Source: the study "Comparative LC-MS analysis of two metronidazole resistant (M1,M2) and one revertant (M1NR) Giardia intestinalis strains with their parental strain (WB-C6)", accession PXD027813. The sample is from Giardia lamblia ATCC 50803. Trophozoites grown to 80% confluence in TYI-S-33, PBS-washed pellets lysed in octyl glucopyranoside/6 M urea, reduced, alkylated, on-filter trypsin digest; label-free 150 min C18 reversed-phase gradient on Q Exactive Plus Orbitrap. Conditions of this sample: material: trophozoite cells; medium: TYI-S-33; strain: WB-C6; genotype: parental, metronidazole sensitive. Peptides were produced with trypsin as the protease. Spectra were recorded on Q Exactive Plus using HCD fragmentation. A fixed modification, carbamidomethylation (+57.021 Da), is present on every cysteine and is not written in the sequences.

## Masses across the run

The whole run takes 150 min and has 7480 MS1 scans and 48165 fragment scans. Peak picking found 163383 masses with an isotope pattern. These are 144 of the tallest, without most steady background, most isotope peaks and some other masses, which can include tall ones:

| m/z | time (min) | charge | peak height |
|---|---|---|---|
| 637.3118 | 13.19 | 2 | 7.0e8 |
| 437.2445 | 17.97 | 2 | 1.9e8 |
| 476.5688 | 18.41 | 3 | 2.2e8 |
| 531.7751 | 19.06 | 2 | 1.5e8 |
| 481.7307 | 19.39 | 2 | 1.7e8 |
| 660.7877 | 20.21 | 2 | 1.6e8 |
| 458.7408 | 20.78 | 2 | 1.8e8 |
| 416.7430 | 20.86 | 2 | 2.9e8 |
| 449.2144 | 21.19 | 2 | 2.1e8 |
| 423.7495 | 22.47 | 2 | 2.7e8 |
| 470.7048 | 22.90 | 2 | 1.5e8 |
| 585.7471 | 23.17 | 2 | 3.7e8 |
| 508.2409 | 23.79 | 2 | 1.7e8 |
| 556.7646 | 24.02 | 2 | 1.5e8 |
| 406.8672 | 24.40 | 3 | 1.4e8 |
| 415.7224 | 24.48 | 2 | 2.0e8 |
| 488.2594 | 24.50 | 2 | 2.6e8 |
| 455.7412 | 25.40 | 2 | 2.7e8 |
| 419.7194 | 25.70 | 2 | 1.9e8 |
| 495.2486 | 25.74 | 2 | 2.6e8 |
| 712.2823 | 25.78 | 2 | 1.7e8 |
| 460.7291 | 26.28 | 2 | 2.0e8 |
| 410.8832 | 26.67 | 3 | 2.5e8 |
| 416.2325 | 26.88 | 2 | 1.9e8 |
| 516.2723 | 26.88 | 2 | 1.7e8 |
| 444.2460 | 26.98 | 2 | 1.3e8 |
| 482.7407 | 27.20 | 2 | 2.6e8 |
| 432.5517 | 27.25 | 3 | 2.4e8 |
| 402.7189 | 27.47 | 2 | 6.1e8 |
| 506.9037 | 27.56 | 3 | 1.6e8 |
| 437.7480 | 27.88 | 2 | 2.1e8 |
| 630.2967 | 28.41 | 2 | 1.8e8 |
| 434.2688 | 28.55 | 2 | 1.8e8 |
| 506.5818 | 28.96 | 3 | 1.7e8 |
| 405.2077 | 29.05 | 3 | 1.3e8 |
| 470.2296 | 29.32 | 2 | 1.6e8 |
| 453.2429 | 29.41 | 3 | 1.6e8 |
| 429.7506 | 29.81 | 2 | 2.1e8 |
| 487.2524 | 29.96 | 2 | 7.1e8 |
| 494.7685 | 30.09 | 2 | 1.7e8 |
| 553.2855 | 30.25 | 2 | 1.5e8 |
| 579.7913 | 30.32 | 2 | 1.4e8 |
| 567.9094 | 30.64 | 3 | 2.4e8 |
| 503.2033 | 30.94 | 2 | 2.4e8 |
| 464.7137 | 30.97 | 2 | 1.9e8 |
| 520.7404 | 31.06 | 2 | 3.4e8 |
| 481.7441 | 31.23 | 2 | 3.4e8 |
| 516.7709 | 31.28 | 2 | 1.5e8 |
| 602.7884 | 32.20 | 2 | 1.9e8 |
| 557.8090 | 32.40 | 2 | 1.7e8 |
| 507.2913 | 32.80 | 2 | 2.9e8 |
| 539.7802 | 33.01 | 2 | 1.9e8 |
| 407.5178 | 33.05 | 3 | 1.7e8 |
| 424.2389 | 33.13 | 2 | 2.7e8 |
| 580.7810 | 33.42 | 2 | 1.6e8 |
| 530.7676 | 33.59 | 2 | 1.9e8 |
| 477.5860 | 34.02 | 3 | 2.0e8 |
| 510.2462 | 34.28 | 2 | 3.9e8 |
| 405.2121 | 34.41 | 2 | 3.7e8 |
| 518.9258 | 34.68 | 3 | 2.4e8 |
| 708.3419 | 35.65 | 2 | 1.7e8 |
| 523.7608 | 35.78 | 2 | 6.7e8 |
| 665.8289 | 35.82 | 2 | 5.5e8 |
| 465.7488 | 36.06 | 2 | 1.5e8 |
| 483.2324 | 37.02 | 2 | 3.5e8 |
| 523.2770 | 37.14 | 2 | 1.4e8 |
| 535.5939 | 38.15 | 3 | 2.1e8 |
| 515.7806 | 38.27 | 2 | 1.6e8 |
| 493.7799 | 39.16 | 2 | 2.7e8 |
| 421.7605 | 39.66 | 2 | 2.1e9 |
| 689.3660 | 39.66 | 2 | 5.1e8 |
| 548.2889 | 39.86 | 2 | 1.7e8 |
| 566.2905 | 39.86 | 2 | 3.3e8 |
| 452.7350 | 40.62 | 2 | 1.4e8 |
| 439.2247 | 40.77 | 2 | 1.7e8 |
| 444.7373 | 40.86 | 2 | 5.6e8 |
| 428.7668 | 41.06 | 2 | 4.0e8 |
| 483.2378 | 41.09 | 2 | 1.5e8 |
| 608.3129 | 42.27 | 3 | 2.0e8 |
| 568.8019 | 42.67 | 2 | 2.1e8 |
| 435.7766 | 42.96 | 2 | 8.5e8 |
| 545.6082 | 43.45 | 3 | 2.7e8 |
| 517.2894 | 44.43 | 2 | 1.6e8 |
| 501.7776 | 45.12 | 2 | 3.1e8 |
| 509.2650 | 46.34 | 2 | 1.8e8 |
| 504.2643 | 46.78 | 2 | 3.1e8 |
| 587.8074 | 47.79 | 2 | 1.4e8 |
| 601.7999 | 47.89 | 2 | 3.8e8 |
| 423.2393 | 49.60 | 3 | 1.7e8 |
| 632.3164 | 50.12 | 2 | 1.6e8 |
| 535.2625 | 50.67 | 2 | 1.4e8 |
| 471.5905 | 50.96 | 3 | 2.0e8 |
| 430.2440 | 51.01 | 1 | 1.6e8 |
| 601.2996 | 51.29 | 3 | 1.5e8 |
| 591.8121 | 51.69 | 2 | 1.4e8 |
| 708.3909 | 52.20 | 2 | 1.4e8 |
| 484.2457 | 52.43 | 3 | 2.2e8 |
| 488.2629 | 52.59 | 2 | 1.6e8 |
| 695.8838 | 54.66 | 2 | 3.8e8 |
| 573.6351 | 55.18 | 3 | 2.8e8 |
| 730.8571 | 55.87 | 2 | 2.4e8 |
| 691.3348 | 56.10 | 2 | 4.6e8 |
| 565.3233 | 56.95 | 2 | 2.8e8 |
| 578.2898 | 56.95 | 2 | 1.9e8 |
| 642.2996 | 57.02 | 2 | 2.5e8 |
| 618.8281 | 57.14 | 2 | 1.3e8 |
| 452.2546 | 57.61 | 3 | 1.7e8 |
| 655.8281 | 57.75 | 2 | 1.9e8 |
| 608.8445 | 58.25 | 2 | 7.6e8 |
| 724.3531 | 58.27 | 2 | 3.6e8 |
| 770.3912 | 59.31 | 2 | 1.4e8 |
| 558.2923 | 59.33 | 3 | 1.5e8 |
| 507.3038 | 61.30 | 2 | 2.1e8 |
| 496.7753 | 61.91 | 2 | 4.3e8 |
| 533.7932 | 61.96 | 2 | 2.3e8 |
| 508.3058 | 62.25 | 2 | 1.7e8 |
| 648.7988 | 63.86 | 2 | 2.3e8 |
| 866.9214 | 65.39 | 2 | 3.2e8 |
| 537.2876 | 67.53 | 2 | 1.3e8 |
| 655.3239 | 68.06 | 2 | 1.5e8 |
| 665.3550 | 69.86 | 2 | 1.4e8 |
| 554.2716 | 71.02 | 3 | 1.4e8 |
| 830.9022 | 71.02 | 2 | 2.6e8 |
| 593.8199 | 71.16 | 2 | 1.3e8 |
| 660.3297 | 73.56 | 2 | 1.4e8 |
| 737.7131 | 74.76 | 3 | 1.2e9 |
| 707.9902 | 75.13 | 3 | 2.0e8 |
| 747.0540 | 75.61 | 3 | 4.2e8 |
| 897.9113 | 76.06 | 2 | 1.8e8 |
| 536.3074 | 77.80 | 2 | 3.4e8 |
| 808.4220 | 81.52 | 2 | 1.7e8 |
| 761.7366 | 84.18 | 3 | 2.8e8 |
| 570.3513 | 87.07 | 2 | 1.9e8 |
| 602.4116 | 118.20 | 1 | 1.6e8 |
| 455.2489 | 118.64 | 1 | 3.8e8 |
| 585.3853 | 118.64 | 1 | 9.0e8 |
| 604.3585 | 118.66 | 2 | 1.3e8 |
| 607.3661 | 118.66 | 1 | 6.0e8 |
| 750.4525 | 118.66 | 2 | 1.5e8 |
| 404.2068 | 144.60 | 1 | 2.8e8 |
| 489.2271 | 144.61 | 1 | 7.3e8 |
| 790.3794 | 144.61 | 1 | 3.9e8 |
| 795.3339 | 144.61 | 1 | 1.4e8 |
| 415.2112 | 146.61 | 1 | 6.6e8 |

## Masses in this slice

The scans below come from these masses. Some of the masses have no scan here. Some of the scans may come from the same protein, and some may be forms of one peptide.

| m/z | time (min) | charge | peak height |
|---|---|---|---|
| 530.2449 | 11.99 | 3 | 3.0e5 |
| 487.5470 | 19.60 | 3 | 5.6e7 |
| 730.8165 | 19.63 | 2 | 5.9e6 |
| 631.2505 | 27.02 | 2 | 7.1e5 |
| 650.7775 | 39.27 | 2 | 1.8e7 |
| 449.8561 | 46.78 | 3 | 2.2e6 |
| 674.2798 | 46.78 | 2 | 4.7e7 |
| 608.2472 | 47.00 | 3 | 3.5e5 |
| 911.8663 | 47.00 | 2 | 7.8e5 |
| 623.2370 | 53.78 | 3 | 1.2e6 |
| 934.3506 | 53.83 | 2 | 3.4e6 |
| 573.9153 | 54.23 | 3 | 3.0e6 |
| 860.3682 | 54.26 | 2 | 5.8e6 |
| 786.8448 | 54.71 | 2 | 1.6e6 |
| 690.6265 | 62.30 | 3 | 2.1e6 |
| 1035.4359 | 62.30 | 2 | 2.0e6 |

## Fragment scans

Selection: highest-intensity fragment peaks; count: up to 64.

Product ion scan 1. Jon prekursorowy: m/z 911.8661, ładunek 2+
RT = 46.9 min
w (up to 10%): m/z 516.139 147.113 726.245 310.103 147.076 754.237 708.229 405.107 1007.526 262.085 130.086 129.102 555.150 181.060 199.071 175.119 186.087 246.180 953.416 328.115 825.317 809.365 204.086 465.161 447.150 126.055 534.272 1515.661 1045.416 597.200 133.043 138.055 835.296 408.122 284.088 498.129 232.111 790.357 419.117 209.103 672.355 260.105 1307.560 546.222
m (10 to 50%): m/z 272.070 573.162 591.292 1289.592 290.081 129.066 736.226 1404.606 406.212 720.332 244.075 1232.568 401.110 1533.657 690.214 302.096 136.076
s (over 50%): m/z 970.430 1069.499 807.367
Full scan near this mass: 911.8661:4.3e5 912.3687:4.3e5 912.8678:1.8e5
Explained peaks:
ion	m/z
y(1) +K	147.11
y(2) +V	246.18
y(3) +C	406.21
y(4) +Q	534.27
y(5) +G	591.29
y(6) +E	720.33
y(7) +S	807.37
y(8) +Y	970.43
y(9) +V	1069.50
y(10) +Y	1232.57
y(11) +G	1289.59
y(12) +D	1404.61
y(13) +E	1533.66
b(2) +EC	290.08
b(3) +E	419.12
b(6) +DGY	754.24
y(1)-18	129.10
y(1)-17	130.09
y(8)-17	953.42
y(13)-18	1515.66
b(2)-18	272.07
b(3)-18	401.11
b(4)-18	516.14
b(5)-18	573.16
b(6)-18	736.23
b(7)-18	835.30
a(2)	262.09
a(6)	726.25
int GQ	186.09
int CV-28	232.11
int CV	260.11
int EDG-18	284.09
int EDG	302.10
int CED	405.11
int EDGY	465.16
Imm-C(cam)	133.04
Imm-Y	136.08
Putative peptide: ECEDGYVYSEGQCVK
Probability: 99%

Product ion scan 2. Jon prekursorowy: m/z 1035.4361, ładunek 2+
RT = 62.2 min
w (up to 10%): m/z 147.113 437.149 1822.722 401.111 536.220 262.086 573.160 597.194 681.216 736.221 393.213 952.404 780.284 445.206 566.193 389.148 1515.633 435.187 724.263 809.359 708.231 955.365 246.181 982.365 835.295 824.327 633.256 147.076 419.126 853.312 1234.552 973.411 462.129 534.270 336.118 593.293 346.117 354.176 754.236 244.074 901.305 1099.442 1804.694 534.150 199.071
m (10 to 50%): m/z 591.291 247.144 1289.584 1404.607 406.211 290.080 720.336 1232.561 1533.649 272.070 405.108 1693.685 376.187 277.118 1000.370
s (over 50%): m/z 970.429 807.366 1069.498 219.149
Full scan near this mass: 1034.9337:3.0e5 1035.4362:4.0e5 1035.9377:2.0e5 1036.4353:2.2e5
Explained peaks:
ion	m/z
y(1) +K	147.11
y(2) +V	246.18
y(3) +C	406.21
y(4) +Q	534.27
y(5) +G	591.29
y(6) +E	720.34
y(7) +S	807.37
y(8) +Y	970.43
y(9) +V	1069.50
y(10) +Y	1232.56
y(11) +G	1289.58
y(12) +D	1404.61
y(13) +E	1533.65
y(14) +C	1693.69
y(15) +E	1822.72
b(2) +VF	247.14
b(3) +E	376.19
b(4) +C	536.22
b(6) +ED	780.28
b(8) +GY	1000.37
b(9) +V	1099.44
y(13)-18	1515.63
b(8)-18	982.37
a(2)	219.15
int EC-28	262.09
int EC-18	272.07
int FE	277.12
int EC	290.08
int DGY	336.12
int GQC	346.12
int ECE-18	401.11
int CED	405.11
int ECE	419.13
int DGYV	435.19
int FEC	437.15
int CEDG	462.13
int ECED	534.15
int FECE	566.19
Putative peptide: VFECEDGYVYSEGQCVK isolated at M+1
Probability: 99%

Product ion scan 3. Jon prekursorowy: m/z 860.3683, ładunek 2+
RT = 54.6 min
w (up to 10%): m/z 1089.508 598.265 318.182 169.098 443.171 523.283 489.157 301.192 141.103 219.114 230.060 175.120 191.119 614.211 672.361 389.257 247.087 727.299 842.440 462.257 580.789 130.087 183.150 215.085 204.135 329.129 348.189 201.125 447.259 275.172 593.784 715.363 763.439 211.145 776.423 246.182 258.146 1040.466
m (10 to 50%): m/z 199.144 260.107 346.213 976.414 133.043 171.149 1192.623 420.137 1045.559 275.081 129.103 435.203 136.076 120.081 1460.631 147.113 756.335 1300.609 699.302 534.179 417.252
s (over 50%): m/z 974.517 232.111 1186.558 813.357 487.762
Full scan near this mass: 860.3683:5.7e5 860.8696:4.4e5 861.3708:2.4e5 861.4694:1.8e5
Explained peaks:
ion	m/z
y(1) +K	147.11
y(2) +Q	275.17
y(3) +C	435.20
y(4) +Y	598.27
y(6) +GT	756.34
y(7) +G	813.36
y(8) +Y	976.41
y(9) +L	1089.51
y(10) +P	1186.56
y(10)^2	593.78
y(11) +N	1300.61
y(12) +C	1460.63
b(2) +CV	260.11
b(3) +C	420.14
b(4) +N	534.18
y(1)-18	129.10
y(1)-17	130.09
y(2)-17	258.15
b(5)-17	614.21
b(6)-17	727.30
a(1)	133.04
a(2)	232.11
int PL-28	183.15
int PL	211.15
int CN-28	247.09
int CN	275.08
Imm-Y	136.08
Putative peptide: CVCNPLYGGTYCQK
Probability: 99%

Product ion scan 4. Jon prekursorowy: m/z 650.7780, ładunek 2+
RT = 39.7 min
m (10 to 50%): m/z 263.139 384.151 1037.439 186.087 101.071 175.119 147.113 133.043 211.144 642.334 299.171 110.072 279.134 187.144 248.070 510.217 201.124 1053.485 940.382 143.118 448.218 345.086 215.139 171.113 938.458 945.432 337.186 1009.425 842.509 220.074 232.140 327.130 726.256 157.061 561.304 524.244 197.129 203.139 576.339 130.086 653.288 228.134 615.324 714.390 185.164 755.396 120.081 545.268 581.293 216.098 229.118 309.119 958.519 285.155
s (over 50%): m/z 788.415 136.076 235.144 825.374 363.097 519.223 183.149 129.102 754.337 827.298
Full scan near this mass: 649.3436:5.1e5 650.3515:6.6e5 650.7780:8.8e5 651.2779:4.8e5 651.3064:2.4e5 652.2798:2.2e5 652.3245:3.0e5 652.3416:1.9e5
Explained peaks:
ion	m/z
y(1) +R	175.12
y(2) +G	232.14
y(4) +YE	524.24
y(5) +E	653.29
y(6) +T	754.34
y(7) +A	825.37
y(8) +I	938.46
y(9) +D	1053.49
b(2) +CS	248.07
b(3) +D	363.10
b(3)-18	345.09
a(1)	133.04
a(2)	220.07
Imm-Y	136.08
Putative peptide: CSDIATEYEGR
Probability: 99%

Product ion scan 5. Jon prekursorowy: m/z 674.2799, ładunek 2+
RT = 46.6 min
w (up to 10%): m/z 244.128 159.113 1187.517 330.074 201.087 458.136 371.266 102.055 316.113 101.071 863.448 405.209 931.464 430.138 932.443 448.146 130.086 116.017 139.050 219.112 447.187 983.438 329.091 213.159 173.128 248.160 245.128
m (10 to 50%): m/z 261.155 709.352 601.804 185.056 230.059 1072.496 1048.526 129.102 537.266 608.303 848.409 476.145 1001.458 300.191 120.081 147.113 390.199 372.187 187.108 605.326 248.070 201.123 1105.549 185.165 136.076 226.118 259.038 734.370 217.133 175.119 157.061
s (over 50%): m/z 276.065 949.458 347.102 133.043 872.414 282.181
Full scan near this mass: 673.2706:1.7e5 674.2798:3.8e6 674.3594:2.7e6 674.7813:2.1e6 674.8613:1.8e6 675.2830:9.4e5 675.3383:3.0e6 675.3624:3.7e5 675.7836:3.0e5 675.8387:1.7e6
Explained peaks:
ion	m/z
y(1) +K	147.11
y(2) +N	261.16
y(3) +E	390.20
y(4) +F	537.27
y(5) +A	608.30
y(6) +T	709.35
y(7) +Y	872.41
y(8) +E	1001.46
y(9) +A	1072.50
y(10) +D	1187.52
b(2) +CD	276.07
b(3) +A	347.10
b(4) +E	476.15
y(1)-18	129.10
y(1)-17	130.09
y(2)-17	244.13
y(3)-18	372.19
y(8)-18	983.44
b(3)-18	329.09
b(4)-18	458.14
a(1)	133.04
a(2)	248.07
a(4)	448.15
int AE	201.09
int AF	219.11
int DAE	316.11
Imm-E	102.06
Imm-F	120.08
Imm-Y	136.08
Putative peptide: CDAEYTAFENK
Probability: 99%

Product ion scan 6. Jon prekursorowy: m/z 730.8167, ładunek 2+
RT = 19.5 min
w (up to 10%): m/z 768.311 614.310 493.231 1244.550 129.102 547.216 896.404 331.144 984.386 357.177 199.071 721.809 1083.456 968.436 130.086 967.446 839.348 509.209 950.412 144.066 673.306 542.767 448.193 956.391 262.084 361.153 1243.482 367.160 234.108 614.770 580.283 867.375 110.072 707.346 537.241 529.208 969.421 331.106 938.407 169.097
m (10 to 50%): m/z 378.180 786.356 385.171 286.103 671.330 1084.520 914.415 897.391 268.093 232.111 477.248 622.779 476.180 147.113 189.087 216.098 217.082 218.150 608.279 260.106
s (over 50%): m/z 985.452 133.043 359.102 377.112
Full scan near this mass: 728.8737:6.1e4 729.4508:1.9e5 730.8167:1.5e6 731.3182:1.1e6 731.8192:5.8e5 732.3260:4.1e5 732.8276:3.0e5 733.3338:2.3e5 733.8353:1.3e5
Explained peaks:
ion	m/z
y(1) +K	147.11
y(2) +A	218.15
y(3) +C	378.18
y(4) +V	477.25
y(5) +H	614.31
y(6) +G	671.33
y(7) +D	786.36
y(8) +Q	914.42
y(9) +A	985.45
y(9)^2	493.23
y(10) +V	1084.52
y(10)^2	542.77
y(11) +C	1244.55
y(11)^2	622.78
y(12)^2 +T	673.31
b(2) +DT	217.08
b(3) +C	377.11
b(4) +V	476.18
b(5) +A	547.22
b(9)	984.39
b(10) +V	1083.46
b(11) +C	1243.48
y(1)-18	129.10
y(1)-17	130.09
y(3)-17	361.15
y(7)-17^2	385.17
y(8)-18	896.40
y(8)-17	897.39
y(9)-18	967.45
b(2)-18	199.07
b(3)-18	359.10
b(5)-18	529.21
a(2)	189.09
a(9)	956.39
precursor-18^2	721.81
int CV-28	232.11
int CV	260.11
int TC	262.08
int CVA	331.14
Imm-H	110.07
Imm-C(cam)	133.04
Putative peptide: DTCVAQDGHVCAK
Probability: 99%

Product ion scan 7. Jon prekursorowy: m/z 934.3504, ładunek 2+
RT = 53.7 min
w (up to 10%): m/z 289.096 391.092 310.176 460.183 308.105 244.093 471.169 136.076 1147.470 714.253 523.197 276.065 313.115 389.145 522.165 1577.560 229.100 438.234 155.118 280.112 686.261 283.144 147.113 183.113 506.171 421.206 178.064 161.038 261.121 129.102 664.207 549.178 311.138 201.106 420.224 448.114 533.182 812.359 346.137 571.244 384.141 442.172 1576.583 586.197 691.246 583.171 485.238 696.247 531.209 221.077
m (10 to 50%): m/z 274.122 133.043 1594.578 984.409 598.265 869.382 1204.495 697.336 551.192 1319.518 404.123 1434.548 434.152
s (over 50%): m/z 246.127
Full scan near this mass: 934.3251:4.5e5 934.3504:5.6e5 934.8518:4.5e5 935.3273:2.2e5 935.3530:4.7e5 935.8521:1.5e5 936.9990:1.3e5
Explained peaks:
ion	m/z
y(1) +K	147.11
y(2) +Y	310.18
y(3) +Q	438.23
y(4) +C	598.27
y(5) +V	697.34
y(6) +D	812.36
y(7) +G	869.38
y(8) +D	984.41
y(9) +Y	1147.47
y(10) +G	1204.50
y(11) +D	1319.52
y(12) +D	1434.55
y(13) +C	1594.58
b(2) +CI	274.12
b(3) +C	434.15
b(4) +D	549.18
b(5) +D	664.21
y(1)-18	129.10
y(3)-18	420.22
y(3)-17	421.21
y(13)-17	1577.56
a(1)	133.04
a(2)	246.13
int CD	276.07
int CQ	289.10
int CDD	391.09
int CDDG	448.11
Imm-Y	136.08
Putative peptide: CICDDGYDGDVCQYK
Probability: 99%

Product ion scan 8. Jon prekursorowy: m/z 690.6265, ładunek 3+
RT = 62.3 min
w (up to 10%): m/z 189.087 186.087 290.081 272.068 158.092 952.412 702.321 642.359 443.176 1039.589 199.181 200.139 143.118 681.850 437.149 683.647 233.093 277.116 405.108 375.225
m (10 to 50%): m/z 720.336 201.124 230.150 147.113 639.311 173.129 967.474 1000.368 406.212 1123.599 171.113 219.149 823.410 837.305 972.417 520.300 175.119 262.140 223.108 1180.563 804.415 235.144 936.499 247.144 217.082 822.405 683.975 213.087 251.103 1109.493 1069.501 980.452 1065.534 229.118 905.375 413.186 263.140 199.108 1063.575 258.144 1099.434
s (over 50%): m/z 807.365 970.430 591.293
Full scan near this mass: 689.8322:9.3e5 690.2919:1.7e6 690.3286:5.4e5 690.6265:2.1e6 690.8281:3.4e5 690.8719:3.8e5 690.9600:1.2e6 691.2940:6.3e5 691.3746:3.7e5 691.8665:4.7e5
Explained peaks:
ion	m/z
y(1) +K	147.11
y(3) +CV	406.21
y(5) +GQ	591.29
y(6) +E	720.34
y(7) +S	807.37
y(8) +Y	970.43
y(9) +V	1069.50
b(2) +VF	247.14
b(7)	837.31
b(8) +Y	1000.37
b(9) +V	1099.43
y(6)-18	702.32
y(8)-18	952.41
a(2)	219.15
int GQ-28	158.09
int GQ	186.09
int SE-28	189.09
int SE	217.08
int YS-28	223.11
int YS-18	233.09
int YV-28	235.14
int YS	251.10
int YV	263.14
int EC-18	272.07
int FE	277.12
int EC	290.08
int CED	405.11
int FEC	437.15
Putative peptide: VFECEDGYVYSEGQCVK isolated at M+1
Probability: 99%

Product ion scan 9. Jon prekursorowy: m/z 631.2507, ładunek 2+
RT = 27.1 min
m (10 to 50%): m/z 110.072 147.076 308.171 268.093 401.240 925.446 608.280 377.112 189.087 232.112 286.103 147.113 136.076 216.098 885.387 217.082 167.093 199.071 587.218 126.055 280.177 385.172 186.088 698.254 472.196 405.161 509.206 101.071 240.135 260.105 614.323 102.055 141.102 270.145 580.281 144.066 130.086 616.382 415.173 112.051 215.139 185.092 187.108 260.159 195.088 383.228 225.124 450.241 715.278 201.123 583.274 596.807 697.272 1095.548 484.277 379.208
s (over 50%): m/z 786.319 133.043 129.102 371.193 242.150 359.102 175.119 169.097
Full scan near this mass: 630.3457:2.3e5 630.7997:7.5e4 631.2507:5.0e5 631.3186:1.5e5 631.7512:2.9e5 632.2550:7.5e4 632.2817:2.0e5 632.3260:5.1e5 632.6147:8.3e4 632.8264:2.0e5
Compared with scan 6, this peptide measures about 199.13 Da lighter. Shared peaks include that scan's b(2) and b(3). Moved by the same mass: that scan's y(5) to 415.17 (y(3) here), y(6) to 472.20 (y(4) here), y(7) to 587.22 (y(5) here), y(8) to 715.28 (y(6) here), y(9) to 786.32 (y(7) here).
Explained peaks:
ion	m/z
y(3) +HVC	415.17
y(4) +G	472.20
y(5) +D	587.22
y(6) +Q	715.28
y(7) +A	786.32
y(8) +V	885.39
b(2) +DT	217.08
b(3) +C	377.11
y(2)-18	260.11
y(6)-18	697.27
y(6)-17	698.25
b(2)-18	199.07
b(3)-18	359.10
a(2)	189.09
Imm-Q	101.07
Imm-H	110.07
Imm-C(cam)	133.04
Putative peptide: DTCVAQDGHVC
Probability: 99%

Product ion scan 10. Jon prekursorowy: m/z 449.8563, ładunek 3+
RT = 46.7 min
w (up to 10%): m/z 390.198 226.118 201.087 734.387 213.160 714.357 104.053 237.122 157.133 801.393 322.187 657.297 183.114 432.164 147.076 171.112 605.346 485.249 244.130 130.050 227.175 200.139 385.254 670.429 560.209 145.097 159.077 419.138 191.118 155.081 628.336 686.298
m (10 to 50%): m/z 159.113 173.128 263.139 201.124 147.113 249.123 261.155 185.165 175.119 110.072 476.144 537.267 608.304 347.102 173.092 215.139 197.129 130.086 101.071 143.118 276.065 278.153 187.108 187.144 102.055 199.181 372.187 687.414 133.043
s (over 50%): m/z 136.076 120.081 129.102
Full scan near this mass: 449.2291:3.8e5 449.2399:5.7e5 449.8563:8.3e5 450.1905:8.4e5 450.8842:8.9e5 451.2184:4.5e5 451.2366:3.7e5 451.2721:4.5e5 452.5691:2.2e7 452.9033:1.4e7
Same neutral mass as scan 5, in a different charge state and at about the same time. Recurring here: scan 5's b(2), b(3), b(4), y(1), y(2), y(3), y(4) and y(5).
Explained peaks:
ion	m/z
y(1) +K	147.11
y(2) +N	261.16
y(3) +E	390.20
y(4) +F	537.27
y(5) +A	608.30
b(2) +CD	276.07
b(3) +A	347.10
b(4) +E	476.14
y(1)-18	129.10
y(1)-17	130.09
y(2)-17	244.13
y(3)-18	372.19
a(1)	133.04
Imm-E	102.06
Imm-F	120.08
Imm-Y	136.08
Putative peptide: CDAEYTAFENK
Probability: 99%

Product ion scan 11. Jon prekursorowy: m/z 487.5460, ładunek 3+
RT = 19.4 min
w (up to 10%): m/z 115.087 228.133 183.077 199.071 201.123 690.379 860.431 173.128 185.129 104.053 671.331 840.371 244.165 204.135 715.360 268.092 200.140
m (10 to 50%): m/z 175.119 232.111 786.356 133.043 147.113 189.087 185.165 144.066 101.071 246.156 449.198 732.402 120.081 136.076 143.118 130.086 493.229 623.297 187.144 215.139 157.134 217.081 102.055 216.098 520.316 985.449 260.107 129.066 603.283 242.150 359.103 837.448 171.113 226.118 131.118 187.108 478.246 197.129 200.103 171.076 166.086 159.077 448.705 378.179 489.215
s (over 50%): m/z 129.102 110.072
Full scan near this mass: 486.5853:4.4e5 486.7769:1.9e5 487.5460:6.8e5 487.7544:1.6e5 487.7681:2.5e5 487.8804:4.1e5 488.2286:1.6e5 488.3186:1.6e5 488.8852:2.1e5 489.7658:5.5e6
The same neutral mass as scan 6, at another charge and at about the same time. The peaks in common include scan 6's b(2), y(1), y(3), y(6), y(7), y(9) and y(9)^2.
Explained peaks:
ion	m/z
y(1) +K	147.11
y(3) +CA	378.18
y(6) +GHV	671.33
y(7) +D	786.36
y(9) +AQ	985.45
y(9)^2	493.23
b(2) +DT	217.08
y(1)-18	129.10
y(1)-17	130.09
y(2)-18	200.14
y(2)-17	201.12
y(8)-18^2	448.71
y(8)-17^2	449.20
b(2)-18	199.07
b(3)-18	359.10
a(2)	189.09
Imm-Q	101.07
Imm-H	110.07
Imm-C(cam)	133.04
Putative peptide: DTCVAQDGHVCAK
Probability: 99%

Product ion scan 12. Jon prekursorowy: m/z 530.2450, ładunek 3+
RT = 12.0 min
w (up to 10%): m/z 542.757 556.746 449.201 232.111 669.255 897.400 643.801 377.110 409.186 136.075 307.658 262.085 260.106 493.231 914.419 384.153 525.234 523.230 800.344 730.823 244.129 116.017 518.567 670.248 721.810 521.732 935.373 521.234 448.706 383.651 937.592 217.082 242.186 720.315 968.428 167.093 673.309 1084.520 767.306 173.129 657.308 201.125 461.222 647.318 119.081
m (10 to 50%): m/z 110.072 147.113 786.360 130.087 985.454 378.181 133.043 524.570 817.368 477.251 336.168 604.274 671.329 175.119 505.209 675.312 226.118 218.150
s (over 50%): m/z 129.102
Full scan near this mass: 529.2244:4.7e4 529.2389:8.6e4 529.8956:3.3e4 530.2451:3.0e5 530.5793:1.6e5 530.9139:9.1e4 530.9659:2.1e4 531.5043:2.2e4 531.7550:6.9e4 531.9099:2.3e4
Compared with scan 6, this peptide measures about 128.09 Da heavier. The peaks in common include scan 6's y(6), y(7), y(8), y(9), y(9)^2, y(10), y(10)^2 and y(12)^2. Moved by the same mass: that scan's b(3) to 505.21 (b(4) here), b(4) to 604.27 (b(5) here), b(5) to 675.31 (b(6) here).
Explained peaks:
ion	m/z
y(1) +K	147.11
y(2) +A	218.15
y(3) +C	378.18
y(4) +V	477.25
y(5)^2 +H	307.66
y(6) +G	671.33
y(6)^2	336.17
y(7) +D	786.36
y(8) +Q	914.42
y(9) +A	985.45
y(9)^2	493.23
y(10) +V	1084.52
y(10)^2	542.76
y(12)^2 +TC	673.31
y(13)^2 +D	730.82
b(2) +KD	244.13
b(4) +TC	505.21
b(5) +V	604.27
b(6) +A	675.31
b(10)^2	556.75
b(13)^2 +VCA	721.81
y(1)-18	129.10
y(1)-17	130.09
y(2)-17	201.13
y(8)-17	897.40
y(8)-18^2	448.71
y(8)-17^2	449.20
y(9)-17	968.43
b(2)-18	226.12
b(6)-18	657.31
a(6)	647.32
precursor-17^3	524.57
int DT	217.08
int CV-28	232.11
int CV	260.11
int TC	262.09
int DTC	377.11
int DGHV	409.19
Imm-H	110.07
Imm-C(cam)	133.04
Putative peptide: KDTCVAQDGHVCAK
Probability: 99%

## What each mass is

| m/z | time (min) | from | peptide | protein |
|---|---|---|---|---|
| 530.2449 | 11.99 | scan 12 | KDTCVAQDGHVCAK | Tenascin-like protein (A8BZA2) |
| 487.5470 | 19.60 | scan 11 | DTCVAQDGHVCAK | Tenascin-like protein (A8BZA2) |
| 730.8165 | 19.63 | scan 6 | DTCVAQDGHVCAK | Tenascin-like protein (A8BZA2) |
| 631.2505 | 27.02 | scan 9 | DTCVAQDGHVC | Tenascin-like protein (A8BZA2) |
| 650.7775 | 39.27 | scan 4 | CSDIATEYEGR | Tenascin-like protein (A8BZA2) |
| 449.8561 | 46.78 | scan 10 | CDAEYTAFENK | Tenascin-like protein (A8BZA2) |
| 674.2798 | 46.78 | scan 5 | CDAEYTAFENK | Tenascin-like protein (A8BZA2) |
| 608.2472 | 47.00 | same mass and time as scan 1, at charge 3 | ECEDGYVYSEGQCVK | Tenascin-like protein (A8BZA2) |
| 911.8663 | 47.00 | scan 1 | ECEDGYVYSEGQCVK | Tenascin-like protein (A8BZA2) |
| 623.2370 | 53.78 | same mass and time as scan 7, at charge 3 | CICDDGYDGDVCQYK | Tenascin-like protein (A8BZA2) |
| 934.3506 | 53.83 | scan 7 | CICDDGYDGDVCQYK | Tenascin-like protein (A8BZA2) |
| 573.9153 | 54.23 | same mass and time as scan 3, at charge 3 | CVCNPLYGGTYCQK | Tenascin-like protein (A8BZA2) |
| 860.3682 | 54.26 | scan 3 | CVCNPLYGGTYCQK | Tenascin-like protein (A8BZA2) |
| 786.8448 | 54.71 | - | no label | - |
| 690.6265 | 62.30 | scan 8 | VFECEDGYVYSEGQCVK isolated at M+1 | Tenascin-like protein (A8BZA2) |
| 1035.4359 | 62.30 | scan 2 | VFECEDGYVYSEGQCVK isolated at M+1 | Tenascin-like protein (A8BZA2) |

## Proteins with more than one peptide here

- Scans 1, 2, 3, 4, 5, 6, 7, 8, 9, 10, 11 and 12: 9 peptides of Tenascin-like protein (GL50803_0095162, A8BZA2). These scans cover residues 146-156, 232-276, 327-337 and 369-382 of its 572 residues.